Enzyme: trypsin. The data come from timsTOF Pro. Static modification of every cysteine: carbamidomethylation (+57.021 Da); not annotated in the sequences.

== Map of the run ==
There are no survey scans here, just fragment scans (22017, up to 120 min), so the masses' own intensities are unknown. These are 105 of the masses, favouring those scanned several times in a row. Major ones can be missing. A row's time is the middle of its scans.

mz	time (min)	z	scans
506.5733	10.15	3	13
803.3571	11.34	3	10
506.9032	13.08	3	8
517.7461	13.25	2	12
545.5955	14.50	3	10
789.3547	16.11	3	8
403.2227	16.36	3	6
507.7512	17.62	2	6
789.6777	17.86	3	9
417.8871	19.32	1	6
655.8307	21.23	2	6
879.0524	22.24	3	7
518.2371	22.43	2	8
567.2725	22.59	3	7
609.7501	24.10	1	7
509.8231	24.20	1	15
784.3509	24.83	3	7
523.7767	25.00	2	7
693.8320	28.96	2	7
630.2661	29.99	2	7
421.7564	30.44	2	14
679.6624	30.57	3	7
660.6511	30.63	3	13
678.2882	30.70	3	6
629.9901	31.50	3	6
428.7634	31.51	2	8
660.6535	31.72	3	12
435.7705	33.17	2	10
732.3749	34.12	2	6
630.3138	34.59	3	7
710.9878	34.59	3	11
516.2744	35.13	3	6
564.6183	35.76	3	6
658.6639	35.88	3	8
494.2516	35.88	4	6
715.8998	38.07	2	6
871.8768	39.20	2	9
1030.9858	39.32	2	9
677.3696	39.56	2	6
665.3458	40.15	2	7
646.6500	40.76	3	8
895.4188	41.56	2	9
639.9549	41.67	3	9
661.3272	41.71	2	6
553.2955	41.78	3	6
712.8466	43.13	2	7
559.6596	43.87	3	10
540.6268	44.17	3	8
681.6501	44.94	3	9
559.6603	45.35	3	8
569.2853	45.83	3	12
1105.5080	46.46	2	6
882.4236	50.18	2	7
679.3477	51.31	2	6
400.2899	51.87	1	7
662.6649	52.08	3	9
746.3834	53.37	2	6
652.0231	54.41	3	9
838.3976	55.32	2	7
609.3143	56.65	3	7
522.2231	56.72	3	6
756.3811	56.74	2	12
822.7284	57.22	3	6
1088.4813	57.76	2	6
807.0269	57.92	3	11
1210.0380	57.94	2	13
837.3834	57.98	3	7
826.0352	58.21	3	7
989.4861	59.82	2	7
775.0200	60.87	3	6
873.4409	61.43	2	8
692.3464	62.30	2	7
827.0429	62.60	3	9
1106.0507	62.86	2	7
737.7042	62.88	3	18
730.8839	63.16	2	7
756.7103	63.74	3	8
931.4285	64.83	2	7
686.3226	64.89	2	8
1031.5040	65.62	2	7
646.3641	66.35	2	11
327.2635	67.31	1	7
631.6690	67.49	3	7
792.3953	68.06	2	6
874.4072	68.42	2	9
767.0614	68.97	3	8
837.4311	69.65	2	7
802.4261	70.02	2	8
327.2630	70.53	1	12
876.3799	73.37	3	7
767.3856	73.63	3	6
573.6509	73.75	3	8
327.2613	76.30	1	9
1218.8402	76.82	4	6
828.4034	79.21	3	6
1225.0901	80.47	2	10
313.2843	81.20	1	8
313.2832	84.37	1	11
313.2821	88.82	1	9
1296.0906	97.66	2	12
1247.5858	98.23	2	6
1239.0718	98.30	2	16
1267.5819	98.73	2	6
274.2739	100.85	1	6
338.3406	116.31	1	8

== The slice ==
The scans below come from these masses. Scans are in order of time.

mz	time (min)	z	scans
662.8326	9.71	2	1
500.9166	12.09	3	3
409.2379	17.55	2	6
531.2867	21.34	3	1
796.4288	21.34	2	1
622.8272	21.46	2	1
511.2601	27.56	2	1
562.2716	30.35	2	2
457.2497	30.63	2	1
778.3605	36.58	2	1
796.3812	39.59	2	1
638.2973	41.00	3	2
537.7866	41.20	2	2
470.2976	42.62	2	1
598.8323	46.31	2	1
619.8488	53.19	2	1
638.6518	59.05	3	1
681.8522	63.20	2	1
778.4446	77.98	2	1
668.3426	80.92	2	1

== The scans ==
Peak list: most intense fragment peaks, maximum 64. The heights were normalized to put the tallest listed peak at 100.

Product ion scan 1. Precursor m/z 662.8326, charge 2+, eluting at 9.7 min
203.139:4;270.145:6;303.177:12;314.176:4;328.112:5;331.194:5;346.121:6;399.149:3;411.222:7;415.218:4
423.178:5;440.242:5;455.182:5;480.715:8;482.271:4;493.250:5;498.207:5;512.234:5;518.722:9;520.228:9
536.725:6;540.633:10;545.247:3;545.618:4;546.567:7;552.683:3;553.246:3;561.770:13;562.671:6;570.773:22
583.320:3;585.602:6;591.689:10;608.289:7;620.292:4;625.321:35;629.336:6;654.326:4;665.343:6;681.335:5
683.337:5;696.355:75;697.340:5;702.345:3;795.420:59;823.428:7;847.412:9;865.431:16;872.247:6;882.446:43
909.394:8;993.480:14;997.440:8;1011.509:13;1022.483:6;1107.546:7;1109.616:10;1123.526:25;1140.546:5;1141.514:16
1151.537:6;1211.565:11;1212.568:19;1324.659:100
Suggested sequence: LAEESVAANHQR, probability 0.99
Peak assignments: y2 (303.177), b3 (314.176), y3 (440.242), b5-H2O (512.234), y10-H2O++ (561.770), y10++ (570.773), y5-NH3 (608.289), y5 (625.321), prec-NH3++ (654.326), y6 (696.355), y7 (795.420), y8-NH3 (865.431), y8 (882.446), y9-H2O (993.480), y9 (1011.509), b10 (1022.483), y10-NH3 (1123.526), y10 (1140.546), y11 (1211.565), prec (1324.659)

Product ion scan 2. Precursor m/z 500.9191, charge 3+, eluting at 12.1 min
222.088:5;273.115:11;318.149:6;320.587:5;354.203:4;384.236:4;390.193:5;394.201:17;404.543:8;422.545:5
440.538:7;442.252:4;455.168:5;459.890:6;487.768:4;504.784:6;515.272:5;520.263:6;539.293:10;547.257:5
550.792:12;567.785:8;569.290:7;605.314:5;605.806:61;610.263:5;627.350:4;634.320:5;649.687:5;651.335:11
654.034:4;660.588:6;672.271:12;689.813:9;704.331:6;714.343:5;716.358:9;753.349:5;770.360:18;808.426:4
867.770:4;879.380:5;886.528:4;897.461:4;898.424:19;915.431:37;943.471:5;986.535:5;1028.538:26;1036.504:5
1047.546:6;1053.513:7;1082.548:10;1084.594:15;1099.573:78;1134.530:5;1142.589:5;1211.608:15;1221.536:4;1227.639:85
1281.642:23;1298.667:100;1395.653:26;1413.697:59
Suggested sequence: SDAQALQACPQRR, probability 0.99
Peak assignments: y6++ (394.201), y3-NH3 (442.252), y10-NH3++ (605.806), b7 (714.343), y5 (716.358), y7-NH3 (898.424), y8 (1028.538), y9-NH3 (1082.548), y9 (1099.573), y10 (1227.639), y11-NH3 (1281.642), y11 (1298.667), y12 (1413.697)

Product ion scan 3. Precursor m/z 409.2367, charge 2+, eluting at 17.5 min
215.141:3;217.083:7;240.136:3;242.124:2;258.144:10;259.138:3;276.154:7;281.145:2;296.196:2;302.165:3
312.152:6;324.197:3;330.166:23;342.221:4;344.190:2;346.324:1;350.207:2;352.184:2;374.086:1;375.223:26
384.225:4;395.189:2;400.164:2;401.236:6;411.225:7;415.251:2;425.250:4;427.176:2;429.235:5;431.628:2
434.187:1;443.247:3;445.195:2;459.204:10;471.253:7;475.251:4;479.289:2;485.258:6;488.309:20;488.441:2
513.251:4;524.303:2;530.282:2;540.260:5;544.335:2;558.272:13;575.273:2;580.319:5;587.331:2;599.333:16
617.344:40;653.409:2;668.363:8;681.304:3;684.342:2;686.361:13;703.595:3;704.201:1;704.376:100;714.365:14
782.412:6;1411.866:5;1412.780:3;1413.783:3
Suggested sequence: LSEIVEK, probability 0.99
Peak assignments: int. SE (217.083), y2-H2O (258.144), y2 (276.154), a3 (302.165), b3-H2O (312.152), b3 (330.166), y3 (375.223), a4 (415.251), int. SEIV (429.235), b4 (443.247), y4 (488.309), b5-H2O (524.303), y5-H2O (599.333), y5 (617.344), y6-H2O (686.361), y6 (704.376)

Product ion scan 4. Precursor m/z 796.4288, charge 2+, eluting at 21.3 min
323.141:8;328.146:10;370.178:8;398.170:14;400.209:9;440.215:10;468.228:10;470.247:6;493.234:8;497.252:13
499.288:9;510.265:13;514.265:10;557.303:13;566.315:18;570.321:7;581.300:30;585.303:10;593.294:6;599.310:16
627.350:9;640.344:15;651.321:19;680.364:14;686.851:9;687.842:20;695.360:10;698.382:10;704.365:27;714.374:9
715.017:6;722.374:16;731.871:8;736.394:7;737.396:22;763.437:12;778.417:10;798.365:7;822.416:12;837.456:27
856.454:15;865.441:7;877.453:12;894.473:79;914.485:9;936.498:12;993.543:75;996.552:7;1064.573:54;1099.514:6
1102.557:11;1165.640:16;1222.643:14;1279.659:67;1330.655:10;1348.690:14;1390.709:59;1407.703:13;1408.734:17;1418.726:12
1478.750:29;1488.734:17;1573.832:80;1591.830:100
Suggested sequence: LAQGGTAVGTGINAHPK, probability 0.99
Peak assignments: b6-H2O (510.265), y5 (566.315), b7-H2O (581.300), b7 (599.310), y14++ (640.344), b8-H2O (680.364), y15-H2O++ (695.360), b8 (698.382), y15++ (704.365), b16-H2O++ (714.374), y7 (736.394), b9-H2O (737.396), y8 (837.456), b10 (856.454), y9-NH3 (877.453), y9 (894.473), y10 (993.543), y11 (1064.573), y12 (1165.640), y13 (1222.643), y14 (1279.659), b15-H2O (1330.655), b15 (1348.690), y15-NH3 (1390.709), y15 (1407.703), y16 (1478.750)

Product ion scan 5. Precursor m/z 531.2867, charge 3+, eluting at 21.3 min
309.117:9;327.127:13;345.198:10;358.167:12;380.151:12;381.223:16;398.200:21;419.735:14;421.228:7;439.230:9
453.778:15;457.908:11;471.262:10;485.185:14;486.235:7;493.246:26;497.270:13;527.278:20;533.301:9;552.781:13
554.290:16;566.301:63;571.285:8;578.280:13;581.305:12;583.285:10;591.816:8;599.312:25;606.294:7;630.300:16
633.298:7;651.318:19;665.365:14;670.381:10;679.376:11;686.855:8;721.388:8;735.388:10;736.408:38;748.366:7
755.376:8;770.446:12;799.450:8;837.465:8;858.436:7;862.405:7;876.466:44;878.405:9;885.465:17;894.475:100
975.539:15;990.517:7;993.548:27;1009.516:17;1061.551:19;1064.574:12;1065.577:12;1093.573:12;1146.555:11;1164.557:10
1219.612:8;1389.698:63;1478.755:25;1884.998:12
Same neutral mass as scan 4, at another charge and at about the same time. Shared peaks include scan 4's b7, y5, y7, y8, y9, y10, y11 and y16.
Suggested sequence: LAQGGTAVGTGINAHPK, probability 0.99
Peak assignments: y3 (381.223), y9-NH3++ (439.230), y10++ (497.270), y5 (566.301), b7-H2O (581.305), b7 (599.312), y6 (679.376), y7 (736.408), y8 (837.465), y9-H2O (876.466), y9 (894.475), y10-H2O (975.539), y10 (993.548), b12-NH3 (1009.516), y11 (1064.574), y11 isotope (1065.577), y15-H2O (1389.698), y16 (1478.755)

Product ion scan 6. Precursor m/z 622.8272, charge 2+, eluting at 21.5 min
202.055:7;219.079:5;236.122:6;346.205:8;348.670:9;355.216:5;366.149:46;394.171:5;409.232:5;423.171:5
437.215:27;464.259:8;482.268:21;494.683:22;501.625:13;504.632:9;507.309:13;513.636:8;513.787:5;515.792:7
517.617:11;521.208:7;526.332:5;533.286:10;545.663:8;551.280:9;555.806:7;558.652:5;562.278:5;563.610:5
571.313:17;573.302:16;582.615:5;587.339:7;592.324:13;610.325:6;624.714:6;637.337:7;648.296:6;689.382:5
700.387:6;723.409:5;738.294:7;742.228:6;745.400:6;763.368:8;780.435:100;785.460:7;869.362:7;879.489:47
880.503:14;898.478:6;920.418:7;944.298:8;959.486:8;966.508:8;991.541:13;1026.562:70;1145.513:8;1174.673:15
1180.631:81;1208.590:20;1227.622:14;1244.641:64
Suggested sequence: AM[+15.9949]FVGIQHPTK, probability 0.99
Peak assignments: b2 (219.079), b3 (366.149), y4-H2O (464.259), y4 (482.268), y9++ (513.787), y5-H2O (592.324), y5 (610.325), y6 (723.409), b7 (763.368), y7 (780.435), y8 (879.489), y9 (1026.562), prec (1244.641)

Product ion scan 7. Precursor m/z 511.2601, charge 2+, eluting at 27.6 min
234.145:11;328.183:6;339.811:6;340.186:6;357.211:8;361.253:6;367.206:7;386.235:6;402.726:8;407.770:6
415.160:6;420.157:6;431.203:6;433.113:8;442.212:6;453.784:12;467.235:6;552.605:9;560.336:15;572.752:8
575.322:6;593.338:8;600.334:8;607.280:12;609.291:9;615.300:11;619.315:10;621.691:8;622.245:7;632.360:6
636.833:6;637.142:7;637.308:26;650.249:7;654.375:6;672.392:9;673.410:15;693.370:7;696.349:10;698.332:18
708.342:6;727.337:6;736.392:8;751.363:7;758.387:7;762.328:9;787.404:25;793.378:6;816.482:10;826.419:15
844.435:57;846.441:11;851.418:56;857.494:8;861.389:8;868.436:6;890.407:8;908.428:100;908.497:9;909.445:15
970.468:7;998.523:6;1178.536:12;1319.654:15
Suggested sequence: IGDVM[+15.9949]ETLK, probability 0.95
Peak assignments: y5-H2O (619.315), y6-CH4SO (672.392), b7-CH4SO (698.332), y6 (736.392), b7 (762.328), y7 (851.418), y8 (908.428)

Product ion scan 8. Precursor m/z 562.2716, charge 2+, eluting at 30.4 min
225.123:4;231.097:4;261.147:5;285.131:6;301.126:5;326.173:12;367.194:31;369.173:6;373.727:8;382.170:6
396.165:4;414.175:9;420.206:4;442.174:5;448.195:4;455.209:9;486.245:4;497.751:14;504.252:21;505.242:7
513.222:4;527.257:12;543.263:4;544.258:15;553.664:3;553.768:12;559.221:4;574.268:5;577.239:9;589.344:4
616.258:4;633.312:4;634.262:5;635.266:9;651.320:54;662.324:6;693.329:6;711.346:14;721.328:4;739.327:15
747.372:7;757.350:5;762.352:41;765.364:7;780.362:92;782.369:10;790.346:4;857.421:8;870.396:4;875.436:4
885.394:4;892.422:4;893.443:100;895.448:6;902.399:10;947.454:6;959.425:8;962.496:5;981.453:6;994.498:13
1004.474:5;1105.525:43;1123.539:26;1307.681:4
Suggested sequence: ETLEFHYGK, probability 0.99
Peak assignments: b2 (231.097), int. FH (285.131), int. HY (301.126), b3-H2O (326.173), y3 (367.194), y6-NH3++ (382.170), int. EFH-H2O (396.165), int. EFH (414.175), int. FHY (448.195), b4-H2O (455.209), y4-H2O (486.245), y8++ (497.751), y4 (504.252), int. LEFH (527.257), int. EFHY (577.239), y5 (651.320), b6-H2O (739.327), b6 (757.350), y6-H2O (762.352), y6 (780.362), y7-H2O (875.436), y7 (893.443), b7-H2O (902.399), b8-H2O (959.425), y8 (994.498), prec (1123.539)

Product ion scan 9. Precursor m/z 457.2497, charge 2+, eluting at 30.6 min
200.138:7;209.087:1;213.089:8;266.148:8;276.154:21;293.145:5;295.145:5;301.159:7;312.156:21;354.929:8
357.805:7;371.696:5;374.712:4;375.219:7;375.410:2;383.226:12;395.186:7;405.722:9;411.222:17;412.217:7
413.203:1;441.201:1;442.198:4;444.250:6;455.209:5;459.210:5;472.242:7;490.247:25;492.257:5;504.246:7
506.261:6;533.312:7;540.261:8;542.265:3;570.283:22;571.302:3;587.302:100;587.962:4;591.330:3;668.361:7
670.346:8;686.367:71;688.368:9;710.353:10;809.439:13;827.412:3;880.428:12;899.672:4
Suggested sequence: NIVPDVEK, probability 0.99
Peak assignments: a2 (200.138), y2 (276.154), int. VPD (312.156), y3 (375.219), int. VPDV (411.222), y4-H2O (472.242), y4 (490.247), y5 (587.302), y6-H2O (668.361), y6 (686.367)

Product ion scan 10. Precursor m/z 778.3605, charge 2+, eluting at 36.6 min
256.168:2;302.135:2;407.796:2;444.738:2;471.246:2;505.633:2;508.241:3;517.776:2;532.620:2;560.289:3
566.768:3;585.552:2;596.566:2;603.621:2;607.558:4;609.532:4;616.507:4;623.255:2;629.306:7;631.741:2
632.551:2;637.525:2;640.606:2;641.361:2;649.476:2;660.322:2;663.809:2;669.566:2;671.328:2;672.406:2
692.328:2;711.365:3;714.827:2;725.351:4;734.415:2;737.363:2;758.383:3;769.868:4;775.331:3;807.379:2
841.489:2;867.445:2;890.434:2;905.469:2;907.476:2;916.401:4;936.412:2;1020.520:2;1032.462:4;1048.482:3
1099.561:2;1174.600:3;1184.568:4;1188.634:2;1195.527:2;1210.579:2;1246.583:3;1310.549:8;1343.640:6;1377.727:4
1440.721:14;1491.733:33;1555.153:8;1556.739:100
Suggested sequence: DVSAYDRAGLM[+15.9949]DVK, probability 0.90
Peak assignments: b3 (302.135), y8-NH3++ (444.738), y4 (508.241), y12++ (671.328), prec-NH3++ (769.868), b7 (807.379), y8-CH4SO (841.489), y9 (1020.520), b11 (1195.527), b12 (1310.549), y13 (1440.721)

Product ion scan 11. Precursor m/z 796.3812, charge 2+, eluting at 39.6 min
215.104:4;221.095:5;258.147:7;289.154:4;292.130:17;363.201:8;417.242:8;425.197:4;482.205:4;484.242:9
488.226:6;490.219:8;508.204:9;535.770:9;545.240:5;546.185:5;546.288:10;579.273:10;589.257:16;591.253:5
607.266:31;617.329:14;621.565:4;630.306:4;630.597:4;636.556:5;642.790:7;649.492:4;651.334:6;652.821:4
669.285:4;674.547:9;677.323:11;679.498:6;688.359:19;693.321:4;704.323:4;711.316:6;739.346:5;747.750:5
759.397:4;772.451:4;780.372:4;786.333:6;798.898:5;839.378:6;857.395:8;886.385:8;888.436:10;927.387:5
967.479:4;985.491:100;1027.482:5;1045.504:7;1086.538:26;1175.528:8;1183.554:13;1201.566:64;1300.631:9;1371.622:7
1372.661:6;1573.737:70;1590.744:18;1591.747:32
Suggested sequence: GYAVDTPEAAAEAAQK, probability 0.99
Peak assignments: int. VD (215.104), b2 (221.095), y2-NH3 (258.147), b3 (292.130), y4 (417.242), y10-H2O++ (484.242), y5 (546.288), a6 (579.273), b6-H2O (589.257), b6 (607.266), y6 (617.329), y14-H2O++ (677.323), y7 (688.359), b7 (704.323), y8 (759.397), b9-H2O (886.385), y9 (888.436), y10-H2O (967.479), y10 (985.491), y11 (1086.538), b12 (1175.528), y12-H2O (1183.554), y12 (1201.566), y13 (1300.631), prec (1591.747)

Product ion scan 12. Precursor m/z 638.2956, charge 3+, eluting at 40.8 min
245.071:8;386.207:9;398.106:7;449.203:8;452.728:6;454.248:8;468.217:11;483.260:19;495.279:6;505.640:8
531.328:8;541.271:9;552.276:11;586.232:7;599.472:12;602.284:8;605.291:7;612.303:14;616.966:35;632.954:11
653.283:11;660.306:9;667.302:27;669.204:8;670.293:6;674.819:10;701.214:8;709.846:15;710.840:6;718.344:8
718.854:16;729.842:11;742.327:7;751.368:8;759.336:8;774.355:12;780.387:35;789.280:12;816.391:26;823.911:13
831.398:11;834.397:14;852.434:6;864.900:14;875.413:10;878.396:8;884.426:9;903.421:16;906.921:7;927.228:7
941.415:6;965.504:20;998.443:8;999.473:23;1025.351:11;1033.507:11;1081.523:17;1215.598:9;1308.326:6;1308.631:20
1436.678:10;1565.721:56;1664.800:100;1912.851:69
Suggested sequence: TM[+15.9949]VEQVEDGKIDTFER, probability 0.99
Peak assignments: y8++ (483.260), y4 (552.276), y10++ (605.291), prec-CH4SO+++ (616.966), y5 (667.302), y12-H2O++ (709.846), y12++ (718.854), y13-H2O++ (774.355), y6 (780.387), y14-H2O++ (823.911), b9-CH4SO (941.415), y8 (965.504), y11 (1308.631), y12 (1436.678), y13 (1565.721), y14 (1664.800)

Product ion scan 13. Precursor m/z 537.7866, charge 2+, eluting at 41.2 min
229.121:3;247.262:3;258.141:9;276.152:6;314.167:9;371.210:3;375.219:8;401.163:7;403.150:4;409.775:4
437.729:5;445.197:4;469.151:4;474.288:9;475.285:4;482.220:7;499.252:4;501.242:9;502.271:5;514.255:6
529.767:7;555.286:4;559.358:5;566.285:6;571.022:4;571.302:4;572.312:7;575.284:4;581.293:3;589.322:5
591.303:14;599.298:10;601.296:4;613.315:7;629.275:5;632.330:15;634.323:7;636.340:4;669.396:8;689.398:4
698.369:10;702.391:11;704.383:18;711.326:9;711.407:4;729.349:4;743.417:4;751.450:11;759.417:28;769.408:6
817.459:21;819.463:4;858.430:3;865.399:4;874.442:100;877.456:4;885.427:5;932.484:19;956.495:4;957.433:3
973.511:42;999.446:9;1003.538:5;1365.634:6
Suggested sequence: AADIISDEIK, probability 0.90
Peak assignments: y9++ (502.271), b6 (571.302), y5 (591.303), y6 (704.383), y7 (817.459), y8 (932.484), y9 (1003.538)

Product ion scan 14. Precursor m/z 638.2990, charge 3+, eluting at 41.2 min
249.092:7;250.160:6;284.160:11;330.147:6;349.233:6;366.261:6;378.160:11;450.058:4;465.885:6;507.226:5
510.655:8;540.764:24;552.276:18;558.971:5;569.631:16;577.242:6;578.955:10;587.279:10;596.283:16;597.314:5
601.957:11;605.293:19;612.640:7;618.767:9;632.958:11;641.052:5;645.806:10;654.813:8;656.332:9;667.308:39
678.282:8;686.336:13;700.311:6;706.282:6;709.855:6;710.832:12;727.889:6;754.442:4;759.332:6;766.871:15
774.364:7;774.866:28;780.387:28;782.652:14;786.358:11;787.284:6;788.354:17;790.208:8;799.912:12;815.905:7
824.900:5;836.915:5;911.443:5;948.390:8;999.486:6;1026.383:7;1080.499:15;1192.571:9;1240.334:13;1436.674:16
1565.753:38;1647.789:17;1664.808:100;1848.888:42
Same precursor as scan 12 and at about the same time. The peaks in common include scan 12's y4, y5, y6, y10++, y12, y13 and y14.
Suggested sequence: TM[+15.9949]VEQVEDGKIDTFER, probability 0.99
Peak assignments: b2 (249.092), b3-CH4SO (284.160), b3-H2O (330.147), y9++ (540.764), y4 (552.276), y10-H2O++ (596.283), y10++ (605.293), y11++ (654.813), y5 (667.308), y12-H2O++ (709.855), y13-H2O++ (774.364), y13-NH3++ (774.866), y6 (780.387), b8 (948.390), y10-NH3 (1192.571), y12 (1436.674), y13 (1565.753), y14-NH3 (1647.789), y14 (1664.808)

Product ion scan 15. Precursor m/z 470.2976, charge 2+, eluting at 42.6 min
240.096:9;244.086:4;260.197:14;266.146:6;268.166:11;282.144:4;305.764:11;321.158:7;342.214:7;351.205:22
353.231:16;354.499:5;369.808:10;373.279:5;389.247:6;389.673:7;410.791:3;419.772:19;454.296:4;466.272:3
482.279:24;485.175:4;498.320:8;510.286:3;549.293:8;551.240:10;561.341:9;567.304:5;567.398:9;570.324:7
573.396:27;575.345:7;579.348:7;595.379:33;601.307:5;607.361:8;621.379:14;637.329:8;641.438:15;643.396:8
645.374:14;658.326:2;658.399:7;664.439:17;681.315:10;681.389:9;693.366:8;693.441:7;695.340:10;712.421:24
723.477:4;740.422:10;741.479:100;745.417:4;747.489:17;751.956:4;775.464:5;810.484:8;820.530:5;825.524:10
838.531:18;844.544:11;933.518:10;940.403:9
Suggested sequence: TPPASILLK, probability 0.95
Peak assignments: y2 (260.197), int. PPA (266.146), a3 (268.166), y3 (373.279), y8++ (419.772), b6-H2O (549.293), b6 (567.304), y5 (573.396), int. PPASIL (579.348), int. PASILL (595.379), y7-H2O (723.477), y7 (741.479), b8-H2O (775.464), y8-H2O (820.530), y8 (838.531)

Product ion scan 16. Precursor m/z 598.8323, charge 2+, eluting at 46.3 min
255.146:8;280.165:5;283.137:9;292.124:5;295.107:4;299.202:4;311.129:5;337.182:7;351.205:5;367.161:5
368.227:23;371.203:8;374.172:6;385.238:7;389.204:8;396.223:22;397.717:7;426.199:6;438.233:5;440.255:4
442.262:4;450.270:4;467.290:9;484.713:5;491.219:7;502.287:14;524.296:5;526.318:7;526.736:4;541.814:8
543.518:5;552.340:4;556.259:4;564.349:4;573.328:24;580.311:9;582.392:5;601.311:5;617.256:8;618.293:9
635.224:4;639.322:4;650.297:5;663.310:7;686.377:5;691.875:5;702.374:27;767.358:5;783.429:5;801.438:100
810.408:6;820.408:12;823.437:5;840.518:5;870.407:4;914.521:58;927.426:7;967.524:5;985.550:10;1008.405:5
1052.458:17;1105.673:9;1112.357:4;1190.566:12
Suggested sequence: GGPAIVEALQNK, probability 0.99
Peak assignments: b4 (283.137), a5 (368.227), y3-H2O (371.203), y3 (389.204), b5 (396.223), y4 (502.287), y10++ (541.814), y5 (573.328), y6 (702.374), y7-H2O (783.429), y7 (801.438), y8 (914.521), y9 (985.550)

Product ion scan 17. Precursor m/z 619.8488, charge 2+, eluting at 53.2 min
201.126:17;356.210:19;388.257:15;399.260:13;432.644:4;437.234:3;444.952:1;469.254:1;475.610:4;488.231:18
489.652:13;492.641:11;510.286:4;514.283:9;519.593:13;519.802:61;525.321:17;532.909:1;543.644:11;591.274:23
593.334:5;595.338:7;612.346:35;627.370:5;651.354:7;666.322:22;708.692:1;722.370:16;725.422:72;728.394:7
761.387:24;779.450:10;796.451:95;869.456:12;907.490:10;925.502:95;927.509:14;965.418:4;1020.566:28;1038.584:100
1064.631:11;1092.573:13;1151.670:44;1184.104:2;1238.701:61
Suggested sequence: SLIEAISHAGIK, probability 0.99
Peak assignments: b2 (201.126), y4 (388.257), b5 (514.283), y10++ (519.802), y5 (525.321), y6 (612.346), b6 (627.370), y7 (725.422), y8-NH3 (779.450), y9-H2O (907.490), y9 (925.502), y10-H2O (1020.566), y10 (1038.584), y11 (1151.670), prec (1238.701)

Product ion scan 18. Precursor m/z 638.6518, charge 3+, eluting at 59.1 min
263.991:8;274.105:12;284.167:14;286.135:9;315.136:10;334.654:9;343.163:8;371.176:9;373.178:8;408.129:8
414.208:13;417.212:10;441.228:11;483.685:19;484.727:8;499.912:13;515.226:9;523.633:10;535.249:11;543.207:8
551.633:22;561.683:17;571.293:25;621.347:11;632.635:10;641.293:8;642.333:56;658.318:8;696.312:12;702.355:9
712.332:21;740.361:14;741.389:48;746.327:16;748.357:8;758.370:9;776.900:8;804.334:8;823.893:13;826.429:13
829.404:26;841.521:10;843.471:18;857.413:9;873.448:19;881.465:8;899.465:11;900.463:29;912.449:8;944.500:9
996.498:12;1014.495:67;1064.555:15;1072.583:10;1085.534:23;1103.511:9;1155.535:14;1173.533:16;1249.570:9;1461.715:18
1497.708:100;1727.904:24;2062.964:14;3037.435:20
Suggested sequence: APTFPESVADGTVATWHK, probability 0.90
Peak assignments: y2 (284.167), b4 (417.212), y8-H2O++ (441.228), y4 (571.293), prec-H2O+++ (632.635), y5 (642.333), b7-H2O (712.332), y14-H2O++ (740.361), y6 (741.389), b8 (829.404), y8-H2O (881.465), y8 (899.465), y9-H2O (996.498), y9 (1014.495), y10 (1085.534), b12-H2O (1155.535), b12 (1173.533), y14 (1497.708)

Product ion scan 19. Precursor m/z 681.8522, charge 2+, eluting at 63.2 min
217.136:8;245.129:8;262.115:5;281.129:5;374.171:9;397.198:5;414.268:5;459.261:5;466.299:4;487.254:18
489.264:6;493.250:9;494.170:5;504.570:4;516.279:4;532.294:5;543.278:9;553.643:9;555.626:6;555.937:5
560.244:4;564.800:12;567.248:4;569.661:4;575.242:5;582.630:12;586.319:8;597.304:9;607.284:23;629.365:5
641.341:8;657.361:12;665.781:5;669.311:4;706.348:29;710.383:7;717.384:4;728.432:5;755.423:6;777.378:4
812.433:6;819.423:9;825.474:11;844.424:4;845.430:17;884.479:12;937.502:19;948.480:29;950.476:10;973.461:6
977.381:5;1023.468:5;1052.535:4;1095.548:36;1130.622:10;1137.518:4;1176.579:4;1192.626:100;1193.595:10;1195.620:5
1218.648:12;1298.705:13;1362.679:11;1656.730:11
Suggested sequence: GLPFELVNQAM[+15.9949]K, probability 0.99
Peak assignments: int. PFE (374.171), int. LPFE (487.254), y4 (493.250), int. PFELV (586.319), y5 (607.284), a6 (629.365), b6 (657.361), y6 (706.348), y7 (819.423), y8-CH4SO (884.479), y8 (948.480), b10-NH3 (1052.535), y9 (1095.548), y10 (1192.626)

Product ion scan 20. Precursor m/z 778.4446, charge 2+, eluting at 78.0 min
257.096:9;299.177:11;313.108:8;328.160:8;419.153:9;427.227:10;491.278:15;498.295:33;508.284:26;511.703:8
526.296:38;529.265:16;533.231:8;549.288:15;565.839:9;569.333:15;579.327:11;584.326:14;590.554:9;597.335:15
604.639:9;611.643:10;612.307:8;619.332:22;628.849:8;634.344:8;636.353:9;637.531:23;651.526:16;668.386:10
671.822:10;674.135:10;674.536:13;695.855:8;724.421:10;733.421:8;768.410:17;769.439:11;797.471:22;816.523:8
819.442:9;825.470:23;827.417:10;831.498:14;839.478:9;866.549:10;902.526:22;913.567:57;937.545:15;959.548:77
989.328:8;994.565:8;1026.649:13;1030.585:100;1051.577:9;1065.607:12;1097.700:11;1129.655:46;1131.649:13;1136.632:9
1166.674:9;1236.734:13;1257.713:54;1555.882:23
Suggested sequence: GAGIGAVAGAVLGAAVSSK, probability 0.99
Peak assignments: b6 (427.227), y5 (491.278), b7-H2O (508.284), b7 (526.296), b8-H2O (579.327), b8 (597.335), y7 (619.332), b9-H2O (636.353), prec-H2O++ (769.439), y9 (831.498), y10 (902.526), b12 (937.545), y11 (959.548), b13 (994.565), y12 (1030.585), b14 (1065.607), y13 (1129.655), b15 (1136.632), y15 (1257.713), prec (1555.882)

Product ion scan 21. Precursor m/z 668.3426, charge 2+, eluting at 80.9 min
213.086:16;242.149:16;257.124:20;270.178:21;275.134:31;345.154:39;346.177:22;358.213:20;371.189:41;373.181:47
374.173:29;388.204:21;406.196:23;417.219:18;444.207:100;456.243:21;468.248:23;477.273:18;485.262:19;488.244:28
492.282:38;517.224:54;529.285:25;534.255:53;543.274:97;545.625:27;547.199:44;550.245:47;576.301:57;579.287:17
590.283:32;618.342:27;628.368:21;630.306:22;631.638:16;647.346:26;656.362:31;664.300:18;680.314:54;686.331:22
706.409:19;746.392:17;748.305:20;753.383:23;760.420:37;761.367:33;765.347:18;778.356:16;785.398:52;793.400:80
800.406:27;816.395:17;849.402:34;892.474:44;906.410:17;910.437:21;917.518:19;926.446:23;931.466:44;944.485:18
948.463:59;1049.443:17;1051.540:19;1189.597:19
Suggested sequence: SGEVAVLEYLQQ, probability 0.99
Peak assignments: y2-H2O (257.124), int. VAV (270.178), y2 (275.134), y3-NH3 (371.189), int. LEY (406.196), b5 (444.207), y4-NH3 (534.255), b6 (543.274), b7 (656.362), y5 (680.314), b8 (785.398), y6 (793.400), y7 (892.474), b9 (948.463), b11 (1189.597)

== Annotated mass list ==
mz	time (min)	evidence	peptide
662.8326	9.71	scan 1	LAEESVAANHQR
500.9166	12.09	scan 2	SDAQALQACPQRR
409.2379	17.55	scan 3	LSEIVEK
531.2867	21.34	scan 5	LAQGGTAVGTGINAHPK
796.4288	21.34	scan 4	LAQGGTAVGTGINAHPK
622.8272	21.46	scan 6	AM[+15.9949]FVGIQHPTK
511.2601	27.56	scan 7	IGDVM[+15.9949]ETLK
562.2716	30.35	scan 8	ETLEFHYGK
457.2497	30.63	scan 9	NIVPDVEK
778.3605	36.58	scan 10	DVSAYDRAGLM[+15.9949]DVK
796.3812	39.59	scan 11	GYAVDTPEAAAEAAQK
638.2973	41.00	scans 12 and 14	TM[+15.9949]VEQVEDGKIDTFER
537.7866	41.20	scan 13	AADIISDEIK
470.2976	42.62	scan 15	TPPASILLK
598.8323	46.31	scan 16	GGPAIVEALQNK
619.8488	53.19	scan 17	SLIEAISHAGIK
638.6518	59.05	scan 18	APTFPESVADGTVATWHK
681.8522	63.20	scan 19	GLPFELVNQAM[+15.9949]K
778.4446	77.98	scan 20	GAGIGAVAGAVLGAAVSSK
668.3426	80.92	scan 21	SGEVAVLEYLQQ